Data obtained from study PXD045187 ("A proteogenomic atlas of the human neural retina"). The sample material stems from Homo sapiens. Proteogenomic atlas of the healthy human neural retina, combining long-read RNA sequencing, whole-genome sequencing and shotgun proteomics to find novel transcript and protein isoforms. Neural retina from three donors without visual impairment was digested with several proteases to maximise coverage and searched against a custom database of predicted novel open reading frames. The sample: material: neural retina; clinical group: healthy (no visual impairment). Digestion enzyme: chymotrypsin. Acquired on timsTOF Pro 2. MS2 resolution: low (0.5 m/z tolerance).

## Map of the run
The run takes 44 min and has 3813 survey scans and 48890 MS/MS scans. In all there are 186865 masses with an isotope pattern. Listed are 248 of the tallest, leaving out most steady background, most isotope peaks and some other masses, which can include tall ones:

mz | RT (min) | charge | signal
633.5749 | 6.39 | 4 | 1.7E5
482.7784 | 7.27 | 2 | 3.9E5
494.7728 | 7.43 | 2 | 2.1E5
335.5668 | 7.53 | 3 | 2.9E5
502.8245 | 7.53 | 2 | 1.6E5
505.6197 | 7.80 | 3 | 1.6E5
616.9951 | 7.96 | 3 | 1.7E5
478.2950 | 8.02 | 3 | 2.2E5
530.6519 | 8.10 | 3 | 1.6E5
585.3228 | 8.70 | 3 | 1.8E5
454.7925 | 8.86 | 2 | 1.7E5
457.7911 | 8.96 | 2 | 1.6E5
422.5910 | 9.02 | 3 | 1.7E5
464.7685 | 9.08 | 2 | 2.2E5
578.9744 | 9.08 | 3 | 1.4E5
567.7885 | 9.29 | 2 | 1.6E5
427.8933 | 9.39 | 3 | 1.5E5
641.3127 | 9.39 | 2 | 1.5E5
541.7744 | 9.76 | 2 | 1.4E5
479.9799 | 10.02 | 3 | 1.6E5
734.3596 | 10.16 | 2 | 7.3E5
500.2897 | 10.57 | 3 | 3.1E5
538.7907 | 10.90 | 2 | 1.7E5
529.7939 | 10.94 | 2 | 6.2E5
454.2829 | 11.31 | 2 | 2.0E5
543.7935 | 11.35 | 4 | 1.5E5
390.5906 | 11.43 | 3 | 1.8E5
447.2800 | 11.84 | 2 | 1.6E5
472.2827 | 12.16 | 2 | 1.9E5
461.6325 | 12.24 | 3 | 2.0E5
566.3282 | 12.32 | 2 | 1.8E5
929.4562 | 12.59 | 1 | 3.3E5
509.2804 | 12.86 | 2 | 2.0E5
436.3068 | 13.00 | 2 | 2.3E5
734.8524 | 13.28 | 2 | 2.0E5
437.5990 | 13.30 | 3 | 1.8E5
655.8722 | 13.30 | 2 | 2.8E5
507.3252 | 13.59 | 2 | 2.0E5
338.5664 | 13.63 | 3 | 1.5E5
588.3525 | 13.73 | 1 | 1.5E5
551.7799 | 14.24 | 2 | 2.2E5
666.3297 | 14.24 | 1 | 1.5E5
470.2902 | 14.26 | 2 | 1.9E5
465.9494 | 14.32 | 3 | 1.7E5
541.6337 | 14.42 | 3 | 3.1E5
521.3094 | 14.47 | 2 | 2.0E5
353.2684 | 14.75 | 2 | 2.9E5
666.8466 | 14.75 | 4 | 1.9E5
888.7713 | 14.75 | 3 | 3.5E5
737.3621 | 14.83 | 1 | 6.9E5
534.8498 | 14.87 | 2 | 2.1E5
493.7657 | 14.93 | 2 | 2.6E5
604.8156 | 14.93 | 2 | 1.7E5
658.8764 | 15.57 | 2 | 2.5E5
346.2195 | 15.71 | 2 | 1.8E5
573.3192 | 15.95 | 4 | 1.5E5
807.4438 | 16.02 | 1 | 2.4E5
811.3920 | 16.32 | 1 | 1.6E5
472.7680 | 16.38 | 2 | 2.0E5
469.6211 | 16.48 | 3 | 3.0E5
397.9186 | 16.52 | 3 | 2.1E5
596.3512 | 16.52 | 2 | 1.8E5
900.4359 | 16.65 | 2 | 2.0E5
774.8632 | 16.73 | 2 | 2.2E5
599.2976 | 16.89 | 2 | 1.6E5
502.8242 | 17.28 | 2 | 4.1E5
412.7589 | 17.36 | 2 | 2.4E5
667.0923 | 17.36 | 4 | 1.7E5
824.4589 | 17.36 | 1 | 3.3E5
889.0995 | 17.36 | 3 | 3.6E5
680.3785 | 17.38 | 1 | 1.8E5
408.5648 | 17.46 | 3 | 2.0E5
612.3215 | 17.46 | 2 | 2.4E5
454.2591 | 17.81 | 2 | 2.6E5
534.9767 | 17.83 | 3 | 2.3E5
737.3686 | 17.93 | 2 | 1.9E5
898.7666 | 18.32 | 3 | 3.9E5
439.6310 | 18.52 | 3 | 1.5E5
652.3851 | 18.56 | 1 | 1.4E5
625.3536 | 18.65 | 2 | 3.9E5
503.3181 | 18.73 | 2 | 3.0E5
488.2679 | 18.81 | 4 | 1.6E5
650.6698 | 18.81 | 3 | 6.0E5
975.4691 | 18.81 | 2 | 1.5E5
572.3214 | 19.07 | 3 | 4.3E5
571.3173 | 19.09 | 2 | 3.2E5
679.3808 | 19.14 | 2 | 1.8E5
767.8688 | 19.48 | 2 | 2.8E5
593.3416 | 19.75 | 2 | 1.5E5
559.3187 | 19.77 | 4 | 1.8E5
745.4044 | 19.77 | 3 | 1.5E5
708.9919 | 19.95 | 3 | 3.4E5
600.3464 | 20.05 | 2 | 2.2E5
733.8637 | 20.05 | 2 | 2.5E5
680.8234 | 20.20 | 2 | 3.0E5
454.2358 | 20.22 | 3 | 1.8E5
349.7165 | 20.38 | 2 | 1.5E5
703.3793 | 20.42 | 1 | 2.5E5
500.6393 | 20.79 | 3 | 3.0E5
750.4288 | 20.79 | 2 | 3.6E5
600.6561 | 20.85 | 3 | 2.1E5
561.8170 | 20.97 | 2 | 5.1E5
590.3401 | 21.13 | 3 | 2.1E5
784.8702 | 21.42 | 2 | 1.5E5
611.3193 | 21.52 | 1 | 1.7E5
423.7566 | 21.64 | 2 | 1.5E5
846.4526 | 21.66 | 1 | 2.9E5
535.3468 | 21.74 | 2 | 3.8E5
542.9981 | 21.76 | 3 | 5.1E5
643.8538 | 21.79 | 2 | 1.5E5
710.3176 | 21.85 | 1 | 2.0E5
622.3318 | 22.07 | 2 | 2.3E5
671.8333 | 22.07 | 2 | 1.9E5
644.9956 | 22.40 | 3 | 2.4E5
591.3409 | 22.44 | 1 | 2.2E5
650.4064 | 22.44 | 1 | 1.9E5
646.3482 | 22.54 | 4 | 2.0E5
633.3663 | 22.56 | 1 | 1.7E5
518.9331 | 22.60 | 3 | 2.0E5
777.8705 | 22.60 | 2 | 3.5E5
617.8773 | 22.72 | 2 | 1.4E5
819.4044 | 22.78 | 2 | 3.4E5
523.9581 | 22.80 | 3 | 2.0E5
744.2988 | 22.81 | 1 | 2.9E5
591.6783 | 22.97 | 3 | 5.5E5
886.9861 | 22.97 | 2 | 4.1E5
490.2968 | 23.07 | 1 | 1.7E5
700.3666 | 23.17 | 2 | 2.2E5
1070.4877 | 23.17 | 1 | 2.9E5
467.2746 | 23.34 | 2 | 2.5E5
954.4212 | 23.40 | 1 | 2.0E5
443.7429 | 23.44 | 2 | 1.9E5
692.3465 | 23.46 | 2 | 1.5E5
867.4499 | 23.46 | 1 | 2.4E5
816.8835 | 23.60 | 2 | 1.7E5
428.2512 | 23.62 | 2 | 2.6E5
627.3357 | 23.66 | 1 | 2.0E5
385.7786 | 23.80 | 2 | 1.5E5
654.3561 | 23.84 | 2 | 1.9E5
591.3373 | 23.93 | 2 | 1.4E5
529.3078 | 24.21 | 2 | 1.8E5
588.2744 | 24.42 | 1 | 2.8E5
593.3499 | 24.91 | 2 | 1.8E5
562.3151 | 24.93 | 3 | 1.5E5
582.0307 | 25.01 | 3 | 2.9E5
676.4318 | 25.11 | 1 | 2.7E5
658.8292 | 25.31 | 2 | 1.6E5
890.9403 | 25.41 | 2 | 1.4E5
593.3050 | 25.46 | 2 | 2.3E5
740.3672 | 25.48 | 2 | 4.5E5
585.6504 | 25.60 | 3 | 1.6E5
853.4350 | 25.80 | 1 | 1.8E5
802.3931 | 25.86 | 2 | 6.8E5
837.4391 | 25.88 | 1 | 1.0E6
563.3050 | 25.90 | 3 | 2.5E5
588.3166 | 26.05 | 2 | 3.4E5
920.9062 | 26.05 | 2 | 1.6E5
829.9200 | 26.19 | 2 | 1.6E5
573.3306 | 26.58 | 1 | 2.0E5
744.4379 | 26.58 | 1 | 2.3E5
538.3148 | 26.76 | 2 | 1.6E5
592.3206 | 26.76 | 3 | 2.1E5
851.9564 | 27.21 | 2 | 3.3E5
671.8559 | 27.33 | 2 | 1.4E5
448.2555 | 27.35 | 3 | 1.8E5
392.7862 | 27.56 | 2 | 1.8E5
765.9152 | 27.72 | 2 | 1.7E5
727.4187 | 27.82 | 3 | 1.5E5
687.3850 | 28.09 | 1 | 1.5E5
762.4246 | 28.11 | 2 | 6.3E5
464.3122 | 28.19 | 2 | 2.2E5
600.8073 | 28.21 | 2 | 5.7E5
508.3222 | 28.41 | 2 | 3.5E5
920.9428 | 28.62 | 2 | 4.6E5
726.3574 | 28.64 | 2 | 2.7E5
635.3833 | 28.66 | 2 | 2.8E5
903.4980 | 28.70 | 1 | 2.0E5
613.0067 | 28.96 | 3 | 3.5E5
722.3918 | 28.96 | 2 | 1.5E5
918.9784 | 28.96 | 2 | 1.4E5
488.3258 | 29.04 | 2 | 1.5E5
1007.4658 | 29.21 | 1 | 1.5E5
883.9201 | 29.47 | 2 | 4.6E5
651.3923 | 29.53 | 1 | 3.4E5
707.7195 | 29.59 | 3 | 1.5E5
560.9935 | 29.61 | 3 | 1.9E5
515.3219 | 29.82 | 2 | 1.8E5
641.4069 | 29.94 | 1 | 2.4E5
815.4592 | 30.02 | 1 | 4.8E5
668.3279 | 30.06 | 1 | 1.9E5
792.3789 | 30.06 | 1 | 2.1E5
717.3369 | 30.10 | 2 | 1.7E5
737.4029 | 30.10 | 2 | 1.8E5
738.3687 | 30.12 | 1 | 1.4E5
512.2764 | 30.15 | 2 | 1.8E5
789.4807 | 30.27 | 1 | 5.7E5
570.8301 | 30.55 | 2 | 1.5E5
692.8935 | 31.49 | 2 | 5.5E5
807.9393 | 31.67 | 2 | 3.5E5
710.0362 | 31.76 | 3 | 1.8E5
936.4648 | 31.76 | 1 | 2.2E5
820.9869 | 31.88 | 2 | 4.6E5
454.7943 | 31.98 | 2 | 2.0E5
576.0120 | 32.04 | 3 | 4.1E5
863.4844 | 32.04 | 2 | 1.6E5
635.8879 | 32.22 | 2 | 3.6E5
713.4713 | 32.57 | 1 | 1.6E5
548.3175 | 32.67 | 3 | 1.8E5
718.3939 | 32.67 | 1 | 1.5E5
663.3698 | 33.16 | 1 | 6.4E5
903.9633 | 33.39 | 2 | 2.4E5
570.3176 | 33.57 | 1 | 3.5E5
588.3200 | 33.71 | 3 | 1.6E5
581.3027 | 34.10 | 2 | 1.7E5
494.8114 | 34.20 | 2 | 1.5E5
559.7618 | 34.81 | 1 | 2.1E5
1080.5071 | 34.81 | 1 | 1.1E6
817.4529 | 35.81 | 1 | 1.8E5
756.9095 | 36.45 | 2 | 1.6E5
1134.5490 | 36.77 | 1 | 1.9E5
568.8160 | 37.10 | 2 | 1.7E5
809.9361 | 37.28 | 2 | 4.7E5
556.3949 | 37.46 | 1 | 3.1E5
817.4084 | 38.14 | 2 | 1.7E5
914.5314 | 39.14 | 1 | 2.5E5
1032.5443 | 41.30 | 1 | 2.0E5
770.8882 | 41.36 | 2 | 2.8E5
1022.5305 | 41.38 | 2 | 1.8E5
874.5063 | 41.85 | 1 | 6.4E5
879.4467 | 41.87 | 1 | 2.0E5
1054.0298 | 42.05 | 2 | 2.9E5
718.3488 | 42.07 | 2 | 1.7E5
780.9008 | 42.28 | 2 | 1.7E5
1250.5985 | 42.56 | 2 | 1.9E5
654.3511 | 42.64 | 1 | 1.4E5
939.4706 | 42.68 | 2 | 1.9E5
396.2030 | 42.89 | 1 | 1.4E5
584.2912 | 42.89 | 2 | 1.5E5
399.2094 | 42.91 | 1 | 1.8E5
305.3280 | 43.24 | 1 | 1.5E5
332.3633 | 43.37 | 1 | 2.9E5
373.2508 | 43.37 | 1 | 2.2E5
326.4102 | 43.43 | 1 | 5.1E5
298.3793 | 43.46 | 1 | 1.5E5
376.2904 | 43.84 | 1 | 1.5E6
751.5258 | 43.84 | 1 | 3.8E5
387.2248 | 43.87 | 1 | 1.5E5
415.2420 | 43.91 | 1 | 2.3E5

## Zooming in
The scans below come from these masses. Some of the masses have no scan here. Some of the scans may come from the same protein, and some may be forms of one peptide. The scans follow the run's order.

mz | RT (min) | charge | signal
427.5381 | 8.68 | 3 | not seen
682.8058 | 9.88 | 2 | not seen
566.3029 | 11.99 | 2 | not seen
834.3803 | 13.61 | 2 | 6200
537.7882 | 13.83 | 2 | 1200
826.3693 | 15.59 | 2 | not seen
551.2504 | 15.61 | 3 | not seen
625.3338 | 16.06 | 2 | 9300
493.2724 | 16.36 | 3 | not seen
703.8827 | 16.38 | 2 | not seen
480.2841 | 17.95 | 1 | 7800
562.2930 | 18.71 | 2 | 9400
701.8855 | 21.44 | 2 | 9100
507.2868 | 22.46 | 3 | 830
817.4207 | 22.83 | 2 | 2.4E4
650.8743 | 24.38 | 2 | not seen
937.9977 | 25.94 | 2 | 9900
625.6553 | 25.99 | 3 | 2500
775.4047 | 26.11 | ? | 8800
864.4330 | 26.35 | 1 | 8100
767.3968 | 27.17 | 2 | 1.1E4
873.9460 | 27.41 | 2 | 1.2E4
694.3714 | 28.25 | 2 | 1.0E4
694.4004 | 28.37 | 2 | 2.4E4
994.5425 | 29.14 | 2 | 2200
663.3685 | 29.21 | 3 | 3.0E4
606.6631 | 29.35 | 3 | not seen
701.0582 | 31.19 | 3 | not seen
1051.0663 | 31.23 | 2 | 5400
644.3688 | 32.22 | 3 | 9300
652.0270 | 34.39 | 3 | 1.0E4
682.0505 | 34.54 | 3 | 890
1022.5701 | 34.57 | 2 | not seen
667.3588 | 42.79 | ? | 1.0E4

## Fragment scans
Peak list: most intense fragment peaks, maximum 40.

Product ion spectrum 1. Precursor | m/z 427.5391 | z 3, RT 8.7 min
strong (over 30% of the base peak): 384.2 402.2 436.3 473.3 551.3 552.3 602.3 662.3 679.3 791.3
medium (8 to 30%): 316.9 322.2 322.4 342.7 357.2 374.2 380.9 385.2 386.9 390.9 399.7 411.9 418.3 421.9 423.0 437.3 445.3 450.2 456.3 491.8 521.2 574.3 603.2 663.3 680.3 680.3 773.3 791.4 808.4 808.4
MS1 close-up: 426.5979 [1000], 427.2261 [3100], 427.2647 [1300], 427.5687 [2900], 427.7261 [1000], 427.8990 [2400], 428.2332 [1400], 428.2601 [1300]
Assigned peaks:
  322.2 y2+
  374.2 a4+
  384.2 b4-H2O+
  402.2 b4+
  418.3 y3-H2O+
  421.9 prec-H2O+++
  436.3 y3+
  473.3 b5+
  551.3 y4+
  552.3 y4+ iso1
  602.3 b6+
  603.2 b6+ iso1
  679.3 y5+
  680.3 y5+ iso1
  791.4 y6-NH3+
  808.4 y6+
Proposed sequence: RGTSAEQDNRF
How sure: good
From: Serine/arginine repetitive matrix protein 1 (SRRM1, Q8IYB3)

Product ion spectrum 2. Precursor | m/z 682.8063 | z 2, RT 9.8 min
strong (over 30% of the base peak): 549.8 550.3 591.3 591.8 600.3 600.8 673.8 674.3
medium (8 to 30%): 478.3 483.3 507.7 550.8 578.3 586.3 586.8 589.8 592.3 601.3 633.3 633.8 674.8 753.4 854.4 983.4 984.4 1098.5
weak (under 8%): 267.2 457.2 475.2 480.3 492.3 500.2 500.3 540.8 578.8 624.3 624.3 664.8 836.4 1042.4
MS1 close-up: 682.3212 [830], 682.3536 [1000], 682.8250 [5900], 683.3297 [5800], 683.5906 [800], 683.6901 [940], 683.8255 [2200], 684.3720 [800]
Assigned peaks:
  267.2 y2+
  480.3 b4+
  492.3 b9++
  549.8 b10++
  550.3 b5-NH3+
  589.8 y10++
  600.3 b11++
  624.3 b6+
  633.3 y11++
  673.8 prec-H2O++
  753.4 b7+
  836.4 b8-H2O+
  854.4 b8+
  983.4 b9+
  984.4 b9+ iso1
  1098.5 b10+
Proposed sequence: VSHRSGETEDTF
How sure: firm
From: Alpha-enolase (ENO1, P06733) (or a close relative)

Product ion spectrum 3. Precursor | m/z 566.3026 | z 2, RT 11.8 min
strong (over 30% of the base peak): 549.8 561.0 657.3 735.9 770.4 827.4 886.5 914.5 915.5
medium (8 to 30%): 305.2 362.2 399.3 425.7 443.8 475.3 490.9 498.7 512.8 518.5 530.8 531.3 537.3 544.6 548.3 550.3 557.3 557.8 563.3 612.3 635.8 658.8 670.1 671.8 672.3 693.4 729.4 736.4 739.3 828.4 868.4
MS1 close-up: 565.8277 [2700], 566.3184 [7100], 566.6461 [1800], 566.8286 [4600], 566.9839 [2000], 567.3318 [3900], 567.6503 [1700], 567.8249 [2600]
Assigned peaks:
  305.2 y3+
  362.2 y4+
  399.3 b3+
  475.3 y5+
  557.3 prec-H2O++
  657.3 b5+
  770.4 b6+
  827.4 b7+
  828.4 b7+ iso1
  914.5 b8+
  915.5 b8+ iso1
Proposed sequence: RIEEELGSKA
How sure: firm
From: Alpha-enolase (ENO1, P06733)

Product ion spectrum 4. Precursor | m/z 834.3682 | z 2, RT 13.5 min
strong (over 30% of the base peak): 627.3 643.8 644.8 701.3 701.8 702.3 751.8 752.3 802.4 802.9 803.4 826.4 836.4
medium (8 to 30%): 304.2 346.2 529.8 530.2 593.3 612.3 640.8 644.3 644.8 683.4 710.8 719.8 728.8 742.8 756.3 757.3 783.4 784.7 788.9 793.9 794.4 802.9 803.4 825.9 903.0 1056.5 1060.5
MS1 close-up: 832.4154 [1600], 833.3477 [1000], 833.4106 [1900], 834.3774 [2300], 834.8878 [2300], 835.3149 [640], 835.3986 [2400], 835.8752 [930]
Against scan 2, the neutral mass is about 303.12 Da heavier. Moved by the same mass, divided by the ion's charge: that scan's b4+ to 783.4 (b7+ here), b7+ to 1056.5 (b10+ here), b9++ to 643.8 (b12++ here), b10++ to 701.3 (b13++ here), b11++ to 751.8 (b14++ here).
Assigned peaks:
  304.2 b3+
  612.3 y5+
  627.3 b6+
  643.8 b12++
  701.3 b13++
  751.8 b14++
  756.3 y13++
  783.4 b7+
  1056.5 b10+
Proposed sequence: GVM[Oxidation]VSHRSGETEDTF
How sure: firm
From: Alpha-enolase (ENO1, P06733) (or a close relative)

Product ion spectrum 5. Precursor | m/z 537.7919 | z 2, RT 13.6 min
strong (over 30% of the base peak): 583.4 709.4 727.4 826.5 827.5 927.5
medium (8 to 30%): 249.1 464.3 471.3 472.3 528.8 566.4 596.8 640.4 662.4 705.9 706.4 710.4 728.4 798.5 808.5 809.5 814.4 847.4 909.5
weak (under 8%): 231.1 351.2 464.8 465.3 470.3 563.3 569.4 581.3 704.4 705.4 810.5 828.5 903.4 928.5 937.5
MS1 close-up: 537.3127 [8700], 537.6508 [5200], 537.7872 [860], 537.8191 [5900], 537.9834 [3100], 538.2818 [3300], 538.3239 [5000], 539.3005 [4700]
Assigned peaks:
  231.1 y2-H2O+
  249.1 y2+
  464.3 b9++
  470.3 b4+
  528.8 prec-H2O++
  566.4 b5-NH3+
  583.4 b5+
  640.4 b6+
  709.4 b7-H2O+
  727.4 b7+
  728.4 b7+ iso1
  798.5 a8+
  808.5 b8-H2O+
  826.5 b8+
  827.5 b8+ iso1
  847.4 y8+
  909.5 b9-H2O+
  927.5 b9+
Proposed sequence: KVNQIGSVTE
How sure: firm
From: Alpha-enolase (ENO1, P06733) (or a close relative)

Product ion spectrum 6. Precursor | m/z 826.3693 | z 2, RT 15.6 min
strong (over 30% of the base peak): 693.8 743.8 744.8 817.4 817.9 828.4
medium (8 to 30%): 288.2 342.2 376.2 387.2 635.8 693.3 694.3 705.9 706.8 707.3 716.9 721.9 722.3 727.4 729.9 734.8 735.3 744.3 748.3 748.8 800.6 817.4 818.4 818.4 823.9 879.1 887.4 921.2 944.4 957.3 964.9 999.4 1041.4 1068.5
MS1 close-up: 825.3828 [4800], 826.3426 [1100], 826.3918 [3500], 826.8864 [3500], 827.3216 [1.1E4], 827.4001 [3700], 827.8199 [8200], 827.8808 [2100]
Relative to scan 4, the neutral mass is about 16.00 Da lighter. Moved by the same mass, divided by the ion's charge: that scan's b3+ to 288.2, b14++ to 743.8, y13++ to 748.3.
Assigned peaks:
  288.2 b3+
  387.2 b4+
  743.8 b14++
  748.3 y13++
  817.4 prec-H2O++
  1041.4 y9+
Proposed sequence: GVMVSHRSGETEDTF
How sure: firm
From: Alpha-enolase (ENO1, P06733) (or a close relative)

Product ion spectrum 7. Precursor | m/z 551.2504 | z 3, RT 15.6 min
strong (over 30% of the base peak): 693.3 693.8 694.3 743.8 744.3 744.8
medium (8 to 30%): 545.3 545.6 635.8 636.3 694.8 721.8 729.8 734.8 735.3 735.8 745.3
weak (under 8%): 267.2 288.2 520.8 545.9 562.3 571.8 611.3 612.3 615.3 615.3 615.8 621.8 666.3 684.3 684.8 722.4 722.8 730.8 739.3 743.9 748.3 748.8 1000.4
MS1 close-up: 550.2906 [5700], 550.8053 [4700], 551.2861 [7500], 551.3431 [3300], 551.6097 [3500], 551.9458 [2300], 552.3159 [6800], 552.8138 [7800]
Same neutral mass as scan 6, at another charge and at about the same time. The peaks in common include that scan's b3+, b14++ and y13++.
Assigned peaks:
  267.2 y2+
  288.2 b3+
  520.8 b10++
  545.3 prec-H2O+++
  562.3 b11-H2O++
  611.3 b6+
  635.8 b12++
  684.3 b13-H2O++
  693.3 b13++
  734.8 b14-H2O++
  743.8 b14++
  748.3 y13++
Proposed sequence: GVMVSHRSGETEDTF
How sure: firm
From: Alpha-enolase (ENO1, P06733) (or a close relative)

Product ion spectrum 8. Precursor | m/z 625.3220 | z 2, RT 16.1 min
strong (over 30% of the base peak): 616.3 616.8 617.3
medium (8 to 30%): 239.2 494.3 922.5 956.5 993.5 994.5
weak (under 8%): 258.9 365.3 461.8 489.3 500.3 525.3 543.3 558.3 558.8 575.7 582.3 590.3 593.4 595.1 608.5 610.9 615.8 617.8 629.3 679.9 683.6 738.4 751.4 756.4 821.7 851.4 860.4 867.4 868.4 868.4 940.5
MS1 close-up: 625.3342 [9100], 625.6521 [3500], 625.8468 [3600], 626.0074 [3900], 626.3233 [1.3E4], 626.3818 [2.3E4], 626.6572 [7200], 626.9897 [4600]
Assigned peaks:
  239.2 b2-H2O+
  365.3 y3+
  461.8 y8++
  494.3 y4+
  500.3 a5+
  593.4 y5+
  616.3 prec-H2O++
  629.3 a6+
  738.4 b7-H2O+
  756.4 b7+
  851.4 y7+
  867.4 b8-H2O+
  868.4 b8-NH3+
  922.5 y8+
  956.5 b9+
  993.5 y9+
  994.5 y9+ iso1
Proposed sequence: QKAAEEVEAKF
How sure: firm
From: MICOS complex subunit MIC19 (CHCHD3, Q9NX63)

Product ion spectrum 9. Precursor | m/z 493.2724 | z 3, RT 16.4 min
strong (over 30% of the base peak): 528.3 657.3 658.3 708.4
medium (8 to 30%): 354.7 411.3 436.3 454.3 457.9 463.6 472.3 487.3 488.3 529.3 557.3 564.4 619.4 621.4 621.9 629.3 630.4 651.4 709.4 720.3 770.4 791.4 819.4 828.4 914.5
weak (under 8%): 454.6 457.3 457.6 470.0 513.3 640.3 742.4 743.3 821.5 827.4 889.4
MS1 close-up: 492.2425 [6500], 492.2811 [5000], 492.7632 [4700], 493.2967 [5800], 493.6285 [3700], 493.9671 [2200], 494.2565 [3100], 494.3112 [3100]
Compared with scan 3, the neutral mass is about 346.20 Da heavier. Shared peaks include that scan's b5+, b6+, b7+ and b8+. Moved by the same mass: that scan's y3+ to 651.4 (y6+ here), y4+ to 708.4 (y7+ here), y5+ to 821.5 (y8+ here).
Assigned peaks:
  354.7 y7++
  411.3 y8++
  436.3 y4+
  457.9 b8++
  487.3 prec-H2O+++
  528.3 b4+
  529.3 b4+ iso1
  557.3 b10++
  564.4 y5+
  621.4 b11++
  629.3 a5+
  640.3 b5-NH3+
  651.4 y6+
  657.3 b5+
  658.3 b5+ iso1
  708.4 y7+
  709.4 y7+ iso1
  770.4 b6+
  821.5 y8+
  827.4 b7+
  914.5 b8+
Proposed sequence: RIEEELGSKAKFA
How sure: firm
From: Alpha-enolase (ENO1, P06733)

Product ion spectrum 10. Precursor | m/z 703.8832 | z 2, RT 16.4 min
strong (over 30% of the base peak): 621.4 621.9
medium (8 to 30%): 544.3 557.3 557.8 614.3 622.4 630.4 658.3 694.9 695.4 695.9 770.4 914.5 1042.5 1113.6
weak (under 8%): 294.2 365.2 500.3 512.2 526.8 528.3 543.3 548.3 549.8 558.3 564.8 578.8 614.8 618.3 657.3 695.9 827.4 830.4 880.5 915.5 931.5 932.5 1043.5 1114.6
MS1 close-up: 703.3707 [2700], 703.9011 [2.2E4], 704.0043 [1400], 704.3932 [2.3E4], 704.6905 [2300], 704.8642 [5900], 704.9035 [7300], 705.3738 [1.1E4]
Against scan 9, this peptide measures about 71.04 Da lighter. The peaks in common include scan 9's b4+, b5+, b6+, b7+, b8+, b10++ and b11++. Shifted by that mass: that scan's y4+ to 365.2 (y3+ here).
Assigned peaks:
  294.2 y2+
  365.2 y3+
  500.3 a4+
  528.3 b4+
  557.3 b10++
  621.4 b11++
  657.3 b5+
  694.9 prec-H2O++
  770.4 b6+
  827.4 b7+
  914.5 b8+
  915.5 b8+ iso1
  1042.5 b9+
  1043.5 b9+ iso1
  1113.6 b10+
  1114.6 b10+ iso1
Proposed sequence: RIEEELGSKAKF
How sure: firm
From: Alpha-enolase (ENO1, P06733)

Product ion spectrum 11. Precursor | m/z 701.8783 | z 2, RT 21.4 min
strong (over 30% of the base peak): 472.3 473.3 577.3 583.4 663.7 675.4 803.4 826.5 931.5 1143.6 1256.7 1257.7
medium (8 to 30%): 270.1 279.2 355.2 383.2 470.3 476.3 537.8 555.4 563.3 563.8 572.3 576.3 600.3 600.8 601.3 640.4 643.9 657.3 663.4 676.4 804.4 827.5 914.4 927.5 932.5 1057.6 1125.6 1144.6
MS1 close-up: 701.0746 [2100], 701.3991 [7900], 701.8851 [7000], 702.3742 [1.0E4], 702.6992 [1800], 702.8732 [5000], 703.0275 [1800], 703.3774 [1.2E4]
Assigned peaks:
  470.3 b4+
  476.3 y4+
  555.4 a5+
  572.3 b11++
  577.3 y5+
  583.4 b5+
  640.4 b6+
  676.4 y6+
  803.4 y8-NH3+
  804.4 y8-NH3+ iso1
  826.5 b8+
  827.5 b8+ iso1
  927.5 b9+
  1125.6 b11-H2O+
  1143.6 b11+
  1144.6 b11+ iso1
  1256.7 b12+
  1257.7 b12+ iso1
Proposed sequence: KVNQIGSVTESIQ
How sure: tentative
Could also be: KVNQIGSVTESLQ - tentative
From: Alpha-enolase (ENO1, P06733) (or a close relative)

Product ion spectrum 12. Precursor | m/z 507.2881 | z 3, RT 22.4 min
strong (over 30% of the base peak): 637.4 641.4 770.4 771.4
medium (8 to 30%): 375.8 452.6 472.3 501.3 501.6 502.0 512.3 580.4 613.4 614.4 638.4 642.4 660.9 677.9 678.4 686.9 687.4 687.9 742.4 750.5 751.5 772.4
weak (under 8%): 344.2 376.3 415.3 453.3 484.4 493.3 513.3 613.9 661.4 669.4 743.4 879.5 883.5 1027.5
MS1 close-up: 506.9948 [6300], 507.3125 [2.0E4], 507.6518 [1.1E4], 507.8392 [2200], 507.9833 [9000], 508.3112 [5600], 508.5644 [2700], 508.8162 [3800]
Relative to scan 10, this peptide measures about 113.09 Da heavier. Shifted by that mass, divided by the ion's charge: scan 10's b4+ to 641.4 (b5+ here), b5+ to 770.4 (b6+ here), b6+ to 883.5 (b7+ here), b8+ to 1027.5 (b9+ here), b10++ to 613.9 (b11++ here).
Assigned peaks:
  375.8 y7++
  484.4 a4+
  493.3 y4+
  501.6 prec-H2O+++
  512.3 b4+
  513.3 b4+ iso1
  580.4 y5+
  613.4 a5+
  613.9 b11++
  637.4 y6+
  638.4 y6+ iso1
  641.4 b5+
  642.4 b5+ iso1
  677.9 b12++
  750.5 y7+
  751.5 y7+ iso1
  770.4 b6+
  771.4 b6+ iso1
  879.5 y8+
  883.5 b7+
  1027.5 b9+
Proposed sequence: LRIEEELGSKAKF
How sure: firm
From: Alpha-enolase (ENO1, P06733)

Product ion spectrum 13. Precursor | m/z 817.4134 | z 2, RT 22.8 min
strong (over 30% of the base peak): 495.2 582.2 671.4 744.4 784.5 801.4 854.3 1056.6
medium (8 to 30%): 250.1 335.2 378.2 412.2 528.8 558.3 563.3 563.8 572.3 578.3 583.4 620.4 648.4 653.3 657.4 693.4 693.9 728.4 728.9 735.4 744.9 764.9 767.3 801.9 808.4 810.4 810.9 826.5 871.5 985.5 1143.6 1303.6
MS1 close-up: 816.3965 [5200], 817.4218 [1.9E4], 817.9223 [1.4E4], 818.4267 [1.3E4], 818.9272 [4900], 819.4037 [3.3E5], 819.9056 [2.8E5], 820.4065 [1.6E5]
Assigned peaks:
  250.1 y2+
  378.2 y3+
  528.8 b10++
  572.3 b11++
  578.3 y5+
  583.4 b5+
  728.4 b14++
  808.4 y7+
  826.5 b8+
  1056.6 b10+
  1143.6 b11+
Proposed sequence: KVNQIGSVTESIQAC[Carbamidomethyl]
How sure: tentative
Could also be: KVNQIGSVTESLQAC[Carbamidomethyl] - tentative
From: Alpha-enolase (ENO1, P06733) (or a close relative)

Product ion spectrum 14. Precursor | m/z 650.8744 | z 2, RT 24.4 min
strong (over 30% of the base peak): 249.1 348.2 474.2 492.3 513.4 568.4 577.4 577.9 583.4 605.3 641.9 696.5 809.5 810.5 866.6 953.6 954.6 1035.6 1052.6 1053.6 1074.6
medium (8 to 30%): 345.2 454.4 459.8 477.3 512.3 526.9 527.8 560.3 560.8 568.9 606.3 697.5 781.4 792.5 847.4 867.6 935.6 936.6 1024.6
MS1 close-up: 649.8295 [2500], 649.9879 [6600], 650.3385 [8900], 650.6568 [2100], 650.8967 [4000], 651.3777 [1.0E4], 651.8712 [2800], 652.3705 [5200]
Compared with scan 5, this peptide measures about 226.16 Da heavier. The peaks in common include scan 5's y2+ and y8+. Shifted by that mass: that scan's b4+ to 696.5 (b6+ here), b5+ to 809.5 (b7+ here), b6+ to 866.6 (b8+ here), b7+ to 953.6 (b9+ here), b8+ to 1052.6 (b10+ here).
Assigned peaks:
  249.1 y2+
  348.2 y3+
  454.4 b4+
  477.3 b9++
  492.3 y5+
  526.9 b10++
  568.4 b5+
  577.4 b11++
  605.3 y6+
  606.3 y6+ iso1
  641.9 prec-H2O++
  696.5 b6+
  697.5 b6+ iso1
  792.5 b7-NH3+
  809.5 b7+
  810.5 b7+ iso1
  847.4 y8+
  866.6 b8+
  867.6 b8+ iso1
  935.6 b9-H2O+
  953.6 b9+
  954.6 b9+ iso1
  1024.6 a10+
  1035.6 b10-NH3+
  1052.6 b10+
  1053.6 b10+ iso1
  1074.6 y10+
Proposed sequence: LLKVNQIGSVTE
How sure: firm
From: Alpha-enolase (ENO1, P06733) (or a close relative)

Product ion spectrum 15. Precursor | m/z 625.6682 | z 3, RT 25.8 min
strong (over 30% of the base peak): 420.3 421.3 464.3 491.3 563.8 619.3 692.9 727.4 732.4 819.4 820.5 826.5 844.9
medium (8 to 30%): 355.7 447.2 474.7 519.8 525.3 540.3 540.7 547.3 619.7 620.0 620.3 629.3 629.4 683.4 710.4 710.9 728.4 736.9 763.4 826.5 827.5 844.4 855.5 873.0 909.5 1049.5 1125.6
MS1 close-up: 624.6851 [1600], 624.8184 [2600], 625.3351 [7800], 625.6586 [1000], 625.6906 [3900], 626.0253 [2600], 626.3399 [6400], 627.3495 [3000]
Assigned peaks:
  420.3 y3+
  464.3 b9++
  474.7 y8++
  491.3 y4+
  519.8 b10-H2O++
  525.3 y9++
  619.3 y5+
  629.3 b12++
  692.9 b13++
  710.4 b7-NH3+
  727.4 b7+
  732.4 y6+
  819.4 y7+
  820.5 y7+ iso1
  826.5 b8+
  827.5 b8+ iso1
  909.5 b9-H2O+
  1049.5 y9+
  1125.6 b11-H2O+
Proposed sequence: KVNQIGSVTESIQAC[Carbamidomethyl]KL
How sure: tentative
Could also be: KVNQIGSVTESLQAC[Carbamidomethyl]KL - tentative
From: Alpha-enolase (ENO1, P06733) (or a close relative)

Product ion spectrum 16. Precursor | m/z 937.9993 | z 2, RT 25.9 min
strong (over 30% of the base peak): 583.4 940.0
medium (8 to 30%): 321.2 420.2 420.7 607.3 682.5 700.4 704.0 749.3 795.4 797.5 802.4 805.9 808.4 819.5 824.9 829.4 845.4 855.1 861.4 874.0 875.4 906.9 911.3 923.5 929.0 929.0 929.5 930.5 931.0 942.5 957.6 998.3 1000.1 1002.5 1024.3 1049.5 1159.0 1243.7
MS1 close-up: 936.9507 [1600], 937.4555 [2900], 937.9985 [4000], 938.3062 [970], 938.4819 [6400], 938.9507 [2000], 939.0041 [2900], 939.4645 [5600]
Assigned peaks:
  420.2 y3+
  583.4 b5+
  802.4 y7-NH3+
  808.4 b8-H2O+ or b15++
  819.5 y7+
  874.0 y16++
  929.0 prec-H2O++
  930.5 y8-H2O+
  1049.5 y9+
Proposed sequence: KVNQIGSVTESIQAC[Carbamidomethyl]KL
How sure: tentative
Could also be: KVNQIGSVTESLQAC[Carbamidomethyl]KL - tentative
From: Alpha-enolase (ENO1, P06733) (or a close relative)

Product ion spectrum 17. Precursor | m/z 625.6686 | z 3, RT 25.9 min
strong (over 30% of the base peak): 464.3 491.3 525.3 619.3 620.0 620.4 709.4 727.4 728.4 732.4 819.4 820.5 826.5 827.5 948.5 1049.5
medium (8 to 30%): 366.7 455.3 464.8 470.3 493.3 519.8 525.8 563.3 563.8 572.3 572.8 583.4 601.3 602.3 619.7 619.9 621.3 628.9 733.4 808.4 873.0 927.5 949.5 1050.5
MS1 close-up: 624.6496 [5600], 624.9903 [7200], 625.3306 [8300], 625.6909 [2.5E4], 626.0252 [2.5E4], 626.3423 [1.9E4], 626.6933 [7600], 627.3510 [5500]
Assigned peaks:
  366.7 y6++
  455.3 b9-H2O++
  464.3 b9++
  470.3 b4+
  491.3 y4+
  519.8 b10-H2O++
  525.3 y9++
  563.3 b11-H2O++
  572.3 b11++
  583.4 b5+
  601.3 y5-H2O+
  602.3 y5-NH3+
  619.3 y5+
  628.9 b12++
  709.4 b7-H2O+
  727.4 b7+
  732.4 y6+
  733.4 y6+ iso1
  808.4 b15++
  819.4 y7+
  820.5 y7+ iso1
  826.5 b8+
  827.5 b8+ iso1
  927.5 b9+
  948.5 y8+
  949.5 y8+ iso1
  1049.5 y9+
  1050.5 y9+ iso1
Proposed sequence: KVNQIGSVTESIQAC[Carbamidomethyl]KL
How sure: tentative
Could also be: KVNQIGSVTESLQAC[Carbamidomethyl]KL - tentative
From: Alpha-enolase (ENO1, P06733) (or a close relative)

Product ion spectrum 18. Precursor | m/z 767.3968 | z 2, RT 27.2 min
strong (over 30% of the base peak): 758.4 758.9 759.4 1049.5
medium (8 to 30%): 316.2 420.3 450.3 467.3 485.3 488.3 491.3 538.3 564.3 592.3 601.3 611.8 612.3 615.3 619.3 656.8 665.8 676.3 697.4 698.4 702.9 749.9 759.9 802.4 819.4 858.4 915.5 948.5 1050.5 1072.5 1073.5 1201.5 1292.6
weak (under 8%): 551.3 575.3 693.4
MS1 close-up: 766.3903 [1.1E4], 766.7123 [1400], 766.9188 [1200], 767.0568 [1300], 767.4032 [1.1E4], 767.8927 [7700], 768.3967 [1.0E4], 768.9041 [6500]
Assigned peaks:
  420.3 y3+
  467.3 b5-H2O+
  485.3 b5+
  491.3 y4+
  601.3 y5-H2O+
  619.3 y5+
  697.4 b7-H2O+
  698.4 b7-NH3+
  758.4 prec-H2O++
  802.4 b8+
  819.4 y7+
  915.5 b9+
  948.5 y8+
  1049.5 y9+
  1050.5 y9+ iso1
  1292.6 y12+
Proposed sequence: QIGSVTESIQAC[Carbamidomethyl]KL
How sure: tentative
Could also be: QIGSVTESLQAC[Carbamidomethyl]KL - tentative
From: Alpha-enolase (ENO1, P06733) (or a close relative)

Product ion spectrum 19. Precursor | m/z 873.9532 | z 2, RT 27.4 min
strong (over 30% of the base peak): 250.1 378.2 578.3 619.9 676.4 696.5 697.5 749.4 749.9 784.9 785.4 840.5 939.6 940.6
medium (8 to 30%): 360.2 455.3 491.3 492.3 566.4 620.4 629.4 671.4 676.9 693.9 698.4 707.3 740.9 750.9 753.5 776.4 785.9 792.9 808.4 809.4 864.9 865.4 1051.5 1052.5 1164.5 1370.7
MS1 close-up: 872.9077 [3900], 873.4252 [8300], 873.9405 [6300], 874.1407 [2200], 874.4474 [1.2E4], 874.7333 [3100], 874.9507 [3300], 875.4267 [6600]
Assigned peaks:
  250.1 y2+
  360.2 y3-H2O+
  378.2 y3+
  455.3 b4+
  491.3 y4+
  566.4 b5-NH3+
  578.3 y5+
  696.5 b6+
  697.5 b6+ iso1
  707.3 y6+
  749.4 b14++
  753.5 b7+
  784.9 b15++
  808.4 y7+
  809.4 y7+ iso1
  840.5 b8+
  864.9 prec-H2O++
  939.6 b9+
  940.6 b9+ iso1
  1051.5 y10+
  1164.5 y11+
Proposed sequence: LKVNQIGSVTESIQAC[Carbamidomethyl]
How sure: tentative
Could also be: LKVNQIGSVTESLQAC[Carbamidomethyl] - tentative
From: Alpha-enolase (ENO1, P06733) (or a close relative)

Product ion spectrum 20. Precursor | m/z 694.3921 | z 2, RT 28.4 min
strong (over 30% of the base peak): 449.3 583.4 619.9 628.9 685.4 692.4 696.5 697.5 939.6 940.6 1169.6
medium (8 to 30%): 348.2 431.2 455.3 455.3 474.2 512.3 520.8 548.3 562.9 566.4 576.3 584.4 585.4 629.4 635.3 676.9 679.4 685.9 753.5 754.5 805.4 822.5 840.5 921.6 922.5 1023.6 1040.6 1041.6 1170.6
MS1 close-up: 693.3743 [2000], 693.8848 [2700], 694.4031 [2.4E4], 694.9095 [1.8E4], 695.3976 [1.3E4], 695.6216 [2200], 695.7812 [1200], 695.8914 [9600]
Assigned peaks:
  348.2 y3+
  431.2 y4-H2O+
  449.3 y4+
  455.3 b4+
  520.8 b10++
  548.3 y5+
  566.4 b5-NH3+
  583.4 b5+
  584.4 b5+ iso1
  585.4 b11++
  628.9 b12++ or y12-H2O++
  635.3 y6+
  679.4 b6-NH3+
  685.4 prec-H2O++
  692.4 y7+
  696.5 b6+
  697.5 b6+ iso1
  753.5 b7+
  805.4 y8+
  822.5 b8-H2O+
  840.5 b8+
  921.6 b9-H2O+
  922.5 b9-NH3+
  939.6 b9+
  940.6 b9+ iso1
  1023.6 b10-NH3+
  1040.6 b10+
  1169.6 b11+
  1170.6 b11+ iso1
Proposed sequence: LKVNQIGSVTESL
How sure: tentative
Could also be: LKVNQIGSVTESI - tentative
From: Alpha-enolase (ENO1, P06733) (or a close relative)

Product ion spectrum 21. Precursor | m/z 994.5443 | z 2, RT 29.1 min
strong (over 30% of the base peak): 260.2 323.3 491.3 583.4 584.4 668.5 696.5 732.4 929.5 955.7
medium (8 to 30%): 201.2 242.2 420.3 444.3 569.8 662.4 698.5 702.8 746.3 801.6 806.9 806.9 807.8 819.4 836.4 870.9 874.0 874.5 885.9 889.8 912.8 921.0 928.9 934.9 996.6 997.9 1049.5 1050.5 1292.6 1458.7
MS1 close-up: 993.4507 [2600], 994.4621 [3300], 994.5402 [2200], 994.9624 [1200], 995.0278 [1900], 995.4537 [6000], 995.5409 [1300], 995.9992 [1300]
Assigned peaks:
  242.2 b2+
  260.2 y2+
  323.3 b3-H2O+
  420.3 y3+
  491.3 y4+
  583.4 b5+
  668.5 a6+
  696.5 b6+
  732.4 y6+
  819.4 y7+
  874.0 y16++
  928.9 b17++ or y17-H2O++
  1049.5 y9+
  1292.6 y12+
Proposed sequence: LKVNQIGSVTESIQAC[Carbamidomethyl]KL
How sure: tentative
Could also be: LKVNQIGSVTESLQAC[Carbamidomethyl]KL - tentative
From: Alpha-enolase (ENO1, P06733) (or a close relative)

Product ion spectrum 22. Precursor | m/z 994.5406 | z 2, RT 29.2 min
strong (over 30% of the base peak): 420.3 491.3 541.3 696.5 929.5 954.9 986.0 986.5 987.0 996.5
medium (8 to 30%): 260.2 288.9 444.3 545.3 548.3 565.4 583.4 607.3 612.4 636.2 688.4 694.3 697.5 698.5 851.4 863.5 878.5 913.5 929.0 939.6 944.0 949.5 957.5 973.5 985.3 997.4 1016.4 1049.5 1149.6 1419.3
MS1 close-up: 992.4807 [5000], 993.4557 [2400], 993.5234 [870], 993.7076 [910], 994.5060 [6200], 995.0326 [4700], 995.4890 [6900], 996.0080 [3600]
Assigned peaks:
  260.2 y2+
  420.3 y3+
  491.3 y4+
  565.4 b5-H2O+
  583.4 b5+
  696.5 b6+
  697.5 b6+ iso1
  929.0 b17++ or y17-H2O++
  939.6 b9+
  1049.5 y9+
Proposed sequence: LKVNQIGSVTESIQAC[Carbamidomethyl]KL
How sure: tentative
Could also be: LKVNQIGSVTESLQAC[Carbamidomethyl]KL - tentative
From: Alpha-enolase (ENO1, P06733) (or a close relative)

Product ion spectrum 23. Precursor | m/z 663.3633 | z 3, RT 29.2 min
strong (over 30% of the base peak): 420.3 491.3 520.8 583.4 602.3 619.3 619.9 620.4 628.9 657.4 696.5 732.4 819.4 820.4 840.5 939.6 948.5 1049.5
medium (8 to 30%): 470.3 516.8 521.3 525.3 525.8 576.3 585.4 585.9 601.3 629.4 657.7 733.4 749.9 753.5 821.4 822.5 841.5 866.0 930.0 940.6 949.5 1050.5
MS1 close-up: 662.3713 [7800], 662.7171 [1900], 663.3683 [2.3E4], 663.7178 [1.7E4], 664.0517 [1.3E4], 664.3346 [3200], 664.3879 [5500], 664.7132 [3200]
Assigned peaks:
  420.3 y3+
  470.3 b9++
  491.3 y4+
  520.8 b10++
  525.3 y9++
  576.3 b11-H2O++
  583.4 b5+
  585.4 b11++
  601.3 y5-H2O+
  619.3 y5+
  628.9 b12++
  657.4 prec-H2O+++
  696.5 b6+
  732.4 y6+
  733.4 y6+ iso1
  753.5 b7+
  819.4 y7+
  820.4 y7+ iso1
  822.5 b8-H2O+
  840.5 b8+
  841.5 b8+ iso1
  939.6 b9+
  940.6 b9+ iso1
  948.5 y8+
  949.5 y8+ iso1
  1049.5 y9+
  1050.5 y9+ iso1
Proposed sequence: LKVNQIGSVTESIQAC[Carbamidomethyl]KL
How sure: tentative
Could also be: LKVNQIGSVTESLQAC[Carbamidomethyl]KL - tentative
From: Alpha-enolase (ENO1, P06733) (or a close relative)

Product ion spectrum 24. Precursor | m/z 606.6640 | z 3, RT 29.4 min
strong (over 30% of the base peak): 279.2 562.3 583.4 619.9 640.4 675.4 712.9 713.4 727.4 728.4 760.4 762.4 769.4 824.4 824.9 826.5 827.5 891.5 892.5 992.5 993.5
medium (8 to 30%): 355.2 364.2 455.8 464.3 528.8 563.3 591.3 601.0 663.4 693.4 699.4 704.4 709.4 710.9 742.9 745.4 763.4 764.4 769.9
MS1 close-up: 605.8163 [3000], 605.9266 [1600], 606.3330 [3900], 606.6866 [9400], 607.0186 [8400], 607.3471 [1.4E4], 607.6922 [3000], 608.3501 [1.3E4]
Assigned peaks:
  364.2 b7++
  464.3 b9++
  528.8 b10++
  562.3 y5+
  563.3 y5+ iso1
  583.4 b5+
  601.0 prec-H2O+++
  640.4 b6+
  675.4 y6+
  699.4 a7+
  709.4 b7-H2O+
  727.4 b7+
  745.4 y7-NH3+
  762.4 y7+
  763.4 y7+ iso1
  826.5 b8+
  827.5 b8+ iso1
  891.5 y8+
  992.5 y9+
  993.5 y9+ iso1
Proposed sequence: KVNQIGSVTESIQACKL
How sure: tentative
Could also be: KVNQIGSVTESLQACKL - tentative
From: Alpha-enolase (ENO1, P06733) (or a close relative)

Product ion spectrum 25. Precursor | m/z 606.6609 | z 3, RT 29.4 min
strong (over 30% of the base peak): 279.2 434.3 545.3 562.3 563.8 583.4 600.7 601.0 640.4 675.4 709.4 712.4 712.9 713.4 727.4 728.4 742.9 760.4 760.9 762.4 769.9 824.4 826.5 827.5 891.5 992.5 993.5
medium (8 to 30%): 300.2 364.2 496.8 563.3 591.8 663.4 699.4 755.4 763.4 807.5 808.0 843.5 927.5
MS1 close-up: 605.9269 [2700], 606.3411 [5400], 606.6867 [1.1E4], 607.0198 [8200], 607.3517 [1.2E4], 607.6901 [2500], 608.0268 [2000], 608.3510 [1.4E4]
Assigned peaks:
  364.2 b7++
  434.3 y4+
  496.8 y9++
  562.3 y5+
  563.3 y5+ iso1
  583.4 b5+
  601.0 prec-H2O+++
  640.4 b6+
  675.4 y6+
  699.4 a7+
  709.4 b7-H2O+
  727.4 b7+
  762.4 y7+
  763.4 y7+ iso1
  826.5 b8+
  827.5 b8+ iso1
  891.5 y8+
  927.5 b9+
  992.5 y9+
  993.5 y9+ iso1
Proposed sequence: KVNQIGSVTESIQACKL
How sure: tentative
Could also be: KVNQIGSVTESLQACKL - tentative
From: Alpha-enolase (ENO1, P06733) (or a close relative)

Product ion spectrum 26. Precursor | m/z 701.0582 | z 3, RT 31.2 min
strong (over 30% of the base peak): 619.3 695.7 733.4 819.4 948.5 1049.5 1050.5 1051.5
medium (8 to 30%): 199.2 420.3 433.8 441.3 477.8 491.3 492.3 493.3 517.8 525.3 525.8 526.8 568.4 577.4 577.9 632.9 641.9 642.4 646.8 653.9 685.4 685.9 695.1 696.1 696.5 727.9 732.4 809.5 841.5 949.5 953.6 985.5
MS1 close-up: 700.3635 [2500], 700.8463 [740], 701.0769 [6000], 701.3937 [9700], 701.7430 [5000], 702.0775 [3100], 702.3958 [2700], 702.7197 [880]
Assigned peaks:
  199.2 a2+
  420.3 y3+
  433.8 b8++
  491.3 y4+
  517.8 b10-H2O++
  525.3 y9++
  526.8 b10++
  568.4 b5+
  577.4 b11++
  619.3 y5+
  632.9 b12-H2O++
  641.9 b12++
  646.8 y12++
  685.4 b13++
  696.5 b6+
  732.4 y6+
  809.5 b7+
  819.4 y7+
  841.5 b16++
  948.5 y8+
  949.5 y8+ iso1
  953.6 b9+
  985.5 b18++ or y18-H2O++
  1049.5 y9+
  1050.5 y9+ iso1
Proposed sequence: LLKVNQIGSVTESIQAC[Carbamidomethyl]KL
How sure: tentative
Could also be: LLKVNQIGSVTESLQAC[Carbamidomethyl]KL - tentative
From: Alpha-enolase (ENO1, P06733) (or a close relative)

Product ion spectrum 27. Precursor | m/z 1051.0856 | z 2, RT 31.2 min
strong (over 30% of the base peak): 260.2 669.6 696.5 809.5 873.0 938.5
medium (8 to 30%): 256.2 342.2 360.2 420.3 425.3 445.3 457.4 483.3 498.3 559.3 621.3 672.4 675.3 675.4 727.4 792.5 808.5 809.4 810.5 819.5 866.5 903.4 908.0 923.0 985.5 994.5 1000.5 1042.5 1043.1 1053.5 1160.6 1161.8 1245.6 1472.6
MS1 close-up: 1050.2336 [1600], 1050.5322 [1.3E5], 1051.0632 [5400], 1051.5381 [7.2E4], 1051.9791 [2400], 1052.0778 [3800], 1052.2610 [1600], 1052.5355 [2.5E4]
Assigned peaks:
  260.2 y2+
  420.3 y3+
  696.5 b6+
  792.5 b7-NH3+
  809.5 b7+
  810.5 b7+ iso1
  819.5 y7+
  866.5 b8+
  985.5 b18++ or y18-H2O++
  994.5 y18++
Proposed sequence: LLKVNQIGSVTESIQAC[Carbamidomethyl]KL
How sure: tentative
Could also be: LLKVNQIGSVTESLQAC[Carbamidomethyl]KL - tentative
From: Alpha-enolase (ENO1, P06733) (or a close relative)

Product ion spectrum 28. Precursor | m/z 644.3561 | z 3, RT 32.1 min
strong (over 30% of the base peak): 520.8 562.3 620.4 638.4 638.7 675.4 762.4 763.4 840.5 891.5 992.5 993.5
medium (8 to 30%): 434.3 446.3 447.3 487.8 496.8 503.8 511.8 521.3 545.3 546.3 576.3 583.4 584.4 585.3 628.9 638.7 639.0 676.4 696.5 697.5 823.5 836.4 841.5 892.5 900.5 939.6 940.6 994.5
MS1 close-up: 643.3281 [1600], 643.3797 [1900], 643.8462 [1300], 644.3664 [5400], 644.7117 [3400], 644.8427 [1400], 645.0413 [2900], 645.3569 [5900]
Assigned peaks:
  434.3 y4+
  446.3 y8++
  496.8 y9++
  511.8 b10-H2O++
  520.8 b10++
  545.3 y5-NH3+
  546.3 y10++
  562.3 y5+
  576.3 b11-H2O++
  583.4 b5+
  585.3 b11++
  628.9 b12++
  638.4 prec-H2O+++
  675.4 y6+
  696.5 b6+
  762.4 y7+
  763.4 y7+ iso1
  823.5 b8-NH3+
  836.4 b16++ or y16-H2O++
  840.5 b8+
  841.5 b8+ iso1
  891.5 y8+
  892.5 y8+ iso1
  900.5 b17++ or y17-H2O++
  939.6 b9+
  992.5 y9+
  993.5 y9+ iso1
Proposed sequence: LKVNQIGSVTESIQACKL
How sure: tentative
Could also be: LKVNQIGSVTESLQACKL - tentative
From: Alpha-enolase (ENO1, P06733) (or a close relative)

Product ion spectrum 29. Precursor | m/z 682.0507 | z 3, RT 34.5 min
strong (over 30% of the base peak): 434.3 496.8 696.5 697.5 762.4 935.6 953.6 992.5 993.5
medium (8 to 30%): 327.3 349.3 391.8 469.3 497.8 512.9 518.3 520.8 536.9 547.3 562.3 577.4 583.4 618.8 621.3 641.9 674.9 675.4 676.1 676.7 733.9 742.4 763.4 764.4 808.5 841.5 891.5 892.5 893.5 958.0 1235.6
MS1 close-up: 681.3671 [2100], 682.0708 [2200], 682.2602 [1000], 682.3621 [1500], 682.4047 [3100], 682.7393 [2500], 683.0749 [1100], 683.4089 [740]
Assigned peaks:
  327.3 a3+
  434.3 y4+
  496.8 y9++
  562.3 y5+
  577.4 b11++
  641.9 b12++
  674.9 y13++
  675.4 y6+
  676.1 prec-H2O+++
  696.5 b6+
  697.5 b6+ iso1
  762.4 y7+
  763.4 y7+ iso1
  841.5 b16++
  891.5 y8+
  892.5 y8+ iso1
  935.6 b9-H2O+
  953.6 b9+
  992.5 y9+
  1235.6 y12+
Proposed sequence: LLKVNQIGSVTESIQACKL
How sure: tentative
Could also be: LLKVNQIGSVTESLQACKL - tentative
From: Alpha-enolase (ENO1, P06733) (or a close relative)

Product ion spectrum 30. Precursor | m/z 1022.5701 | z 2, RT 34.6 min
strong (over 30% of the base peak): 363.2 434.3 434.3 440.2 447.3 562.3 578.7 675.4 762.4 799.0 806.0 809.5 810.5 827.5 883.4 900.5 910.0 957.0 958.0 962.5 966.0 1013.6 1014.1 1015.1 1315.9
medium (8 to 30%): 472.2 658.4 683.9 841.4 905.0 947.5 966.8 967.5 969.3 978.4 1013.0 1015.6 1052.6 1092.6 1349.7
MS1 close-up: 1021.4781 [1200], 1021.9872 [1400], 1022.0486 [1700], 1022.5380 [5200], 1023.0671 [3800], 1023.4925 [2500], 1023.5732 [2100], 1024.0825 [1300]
Assigned peaks:
  363.2 y3+
  434.3 y4+
  562.3 y5+
  658.4 y6-NH3+
  675.4 y6+
  762.4 y7+
  806.0 b15++
  809.5 b7+
  957.0 b18++ or y18-H2O++
  966.0 y18++
  1013.6 prec-H2O++
  1052.6 b10+
Proposed sequence: LLKVNQIGSVTESIQACKL
How sure: tentative
Could also be: LLKVNQIGSVTESLQACKL - tentative
From: Alpha-enolase (ENO1, P06733) (or a close relative)

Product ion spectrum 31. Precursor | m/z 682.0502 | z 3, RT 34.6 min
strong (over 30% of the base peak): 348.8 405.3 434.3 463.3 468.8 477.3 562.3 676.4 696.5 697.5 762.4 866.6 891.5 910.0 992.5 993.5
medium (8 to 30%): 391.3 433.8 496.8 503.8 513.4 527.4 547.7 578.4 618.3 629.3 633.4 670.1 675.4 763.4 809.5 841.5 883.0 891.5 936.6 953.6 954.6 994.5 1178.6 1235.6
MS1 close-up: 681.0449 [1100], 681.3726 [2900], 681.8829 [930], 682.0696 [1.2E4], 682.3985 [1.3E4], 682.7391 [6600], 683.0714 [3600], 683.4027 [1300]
Assigned peaks:
  348.8 b6++
  405.3 b7++
  433.8 b8++
  434.3 y4+
  477.3 b9++
  496.8 y9++
  562.3 y5+
  618.3 y12++
  675.4 y6+
  696.5 b6+
  697.5 b6+ iso1
  762.4 y7+
  763.4 y7+ iso1
  809.5 b7+
  841.5 b16++
  866.6 b8+
  891.5 y8+
  910.0 y17++
  936.6 b9-NH3+
  953.6 b9+
  992.5 y9+
  993.5 y9+ iso1
  1178.6 y11+
  1235.6 y12+
Proposed sequence: LLKVNQIGSVTESIQACKL
How sure: tentative
Could also be: LLKVNQIGSVTESLQACKL - tentative
From: Alpha-enolase (ENO1, P06733) (or a close relative)

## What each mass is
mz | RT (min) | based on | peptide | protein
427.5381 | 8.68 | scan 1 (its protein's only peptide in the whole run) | RGTSAEQDNRF | SRRM1 (rests on one peptide)
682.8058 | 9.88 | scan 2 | VSHRSGETEDTF | ENO1 (or a close relative)
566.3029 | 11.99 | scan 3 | RIEEELGSKA | ENO1
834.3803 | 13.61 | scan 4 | GVM[Oxidation]VSHRSGETEDTF | ENO1 (or a close relative)
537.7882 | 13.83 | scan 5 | KVNQIGSVTE | ENO1 (or a close relative)
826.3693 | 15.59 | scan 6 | GVMVSHRSGETEDTF | ENO1 (or a close relative)
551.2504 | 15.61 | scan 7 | GVMVSHRSGETEDTF | ENO1 (or a close relative)
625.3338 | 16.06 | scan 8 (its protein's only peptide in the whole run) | QKAAEEVEAKF | CHCHD3 (rests on one peptide)
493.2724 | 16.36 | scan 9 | RIEEELGSKAKFA | ENO1
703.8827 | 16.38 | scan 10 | RIEEELGSKAKF | ENO1
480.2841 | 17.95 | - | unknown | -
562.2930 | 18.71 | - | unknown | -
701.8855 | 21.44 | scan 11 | KVNQIGSVTESIQ (I or L uncertain) | ENO1 (or a close relative)
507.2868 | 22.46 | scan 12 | LRIEEELGSKAKF | ENO1
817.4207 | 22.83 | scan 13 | KVNQIGSVTESIQAC[Carbamidomethyl] (I or L uncertain) | ENO1 (or a close relative)
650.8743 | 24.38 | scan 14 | LLKVNQIGSVTE | ENO1 (or a close relative)
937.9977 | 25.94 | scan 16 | KVNQIGSVTESIQAC[Carbamidomethyl]KL (I or L uncertain) | ENO1 (or a close relative)
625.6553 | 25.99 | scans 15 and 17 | KVNQIGSVTESIQAC[Carbamidomethyl]KL (I or L uncertain) | ENO1 (or a close relative)
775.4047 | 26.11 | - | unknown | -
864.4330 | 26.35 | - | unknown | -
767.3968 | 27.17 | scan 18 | QIGSVTESIQAC[Carbamidomethyl]KL (I or L uncertain) | ENO1 (or a close relative)
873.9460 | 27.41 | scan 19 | LKVNQIGSVTESIQAC[Carbamidomethyl] (I or L uncertain) | ENO1 (or a close relative)
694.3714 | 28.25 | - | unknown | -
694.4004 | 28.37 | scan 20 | LKVNQIGSVTESL (I or L uncertain) | ENO1 (or a close relative)
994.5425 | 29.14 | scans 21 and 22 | LKVNQIGSVTESIQAC[Carbamidomethyl]KL (I or L uncertain) | ENO1 (or a close relative)
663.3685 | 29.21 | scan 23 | LKVNQIGSVTESIQAC[Carbamidomethyl]KL (I or L uncertain) | ENO1 (or a close relative)
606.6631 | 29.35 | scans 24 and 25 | KVNQIGSVTESIQACKL (I or L uncertain) | ENO1 (or a close relative)
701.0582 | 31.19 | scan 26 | LLKVNQIGSVTESIQAC[Carbamidomethyl]KL (I or L uncertain) | ENO1 (or a close relative)
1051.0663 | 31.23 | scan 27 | LLKVNQIGSVTESIQAC[Carbamidomethyl]KL (I or L uncertain) | ENO1 (or a close relative)
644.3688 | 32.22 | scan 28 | LKVNQIGSVTESIQACKL (I or L uncertain) | ENO1 (or a close relative)
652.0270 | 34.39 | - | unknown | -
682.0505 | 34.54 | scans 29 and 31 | LLKVNQIGSVTESIQACKL (I or L uncertain) | ENO1 (or a close relative)
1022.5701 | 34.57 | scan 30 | LLKVNQIGSVTESIQACKL (I or L uncertain) | ENO1 (or a close relative)
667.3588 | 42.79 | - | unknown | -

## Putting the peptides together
- Scans 2, 3, 4, 5, 6, 7, 9, 10, 11, 12, 13, 14, 15, 16, 17, 18, 19, 20, 21, 22, 23, 24, 25, 26, 27, 28, 29, 30 and 31: 16 peptides of Alpha-enolase (ENO1, P06733). These scans cover residues 341-359, 366-380 and 411-424 of its 434 residues. 12 of the peptides could also come from a close relative.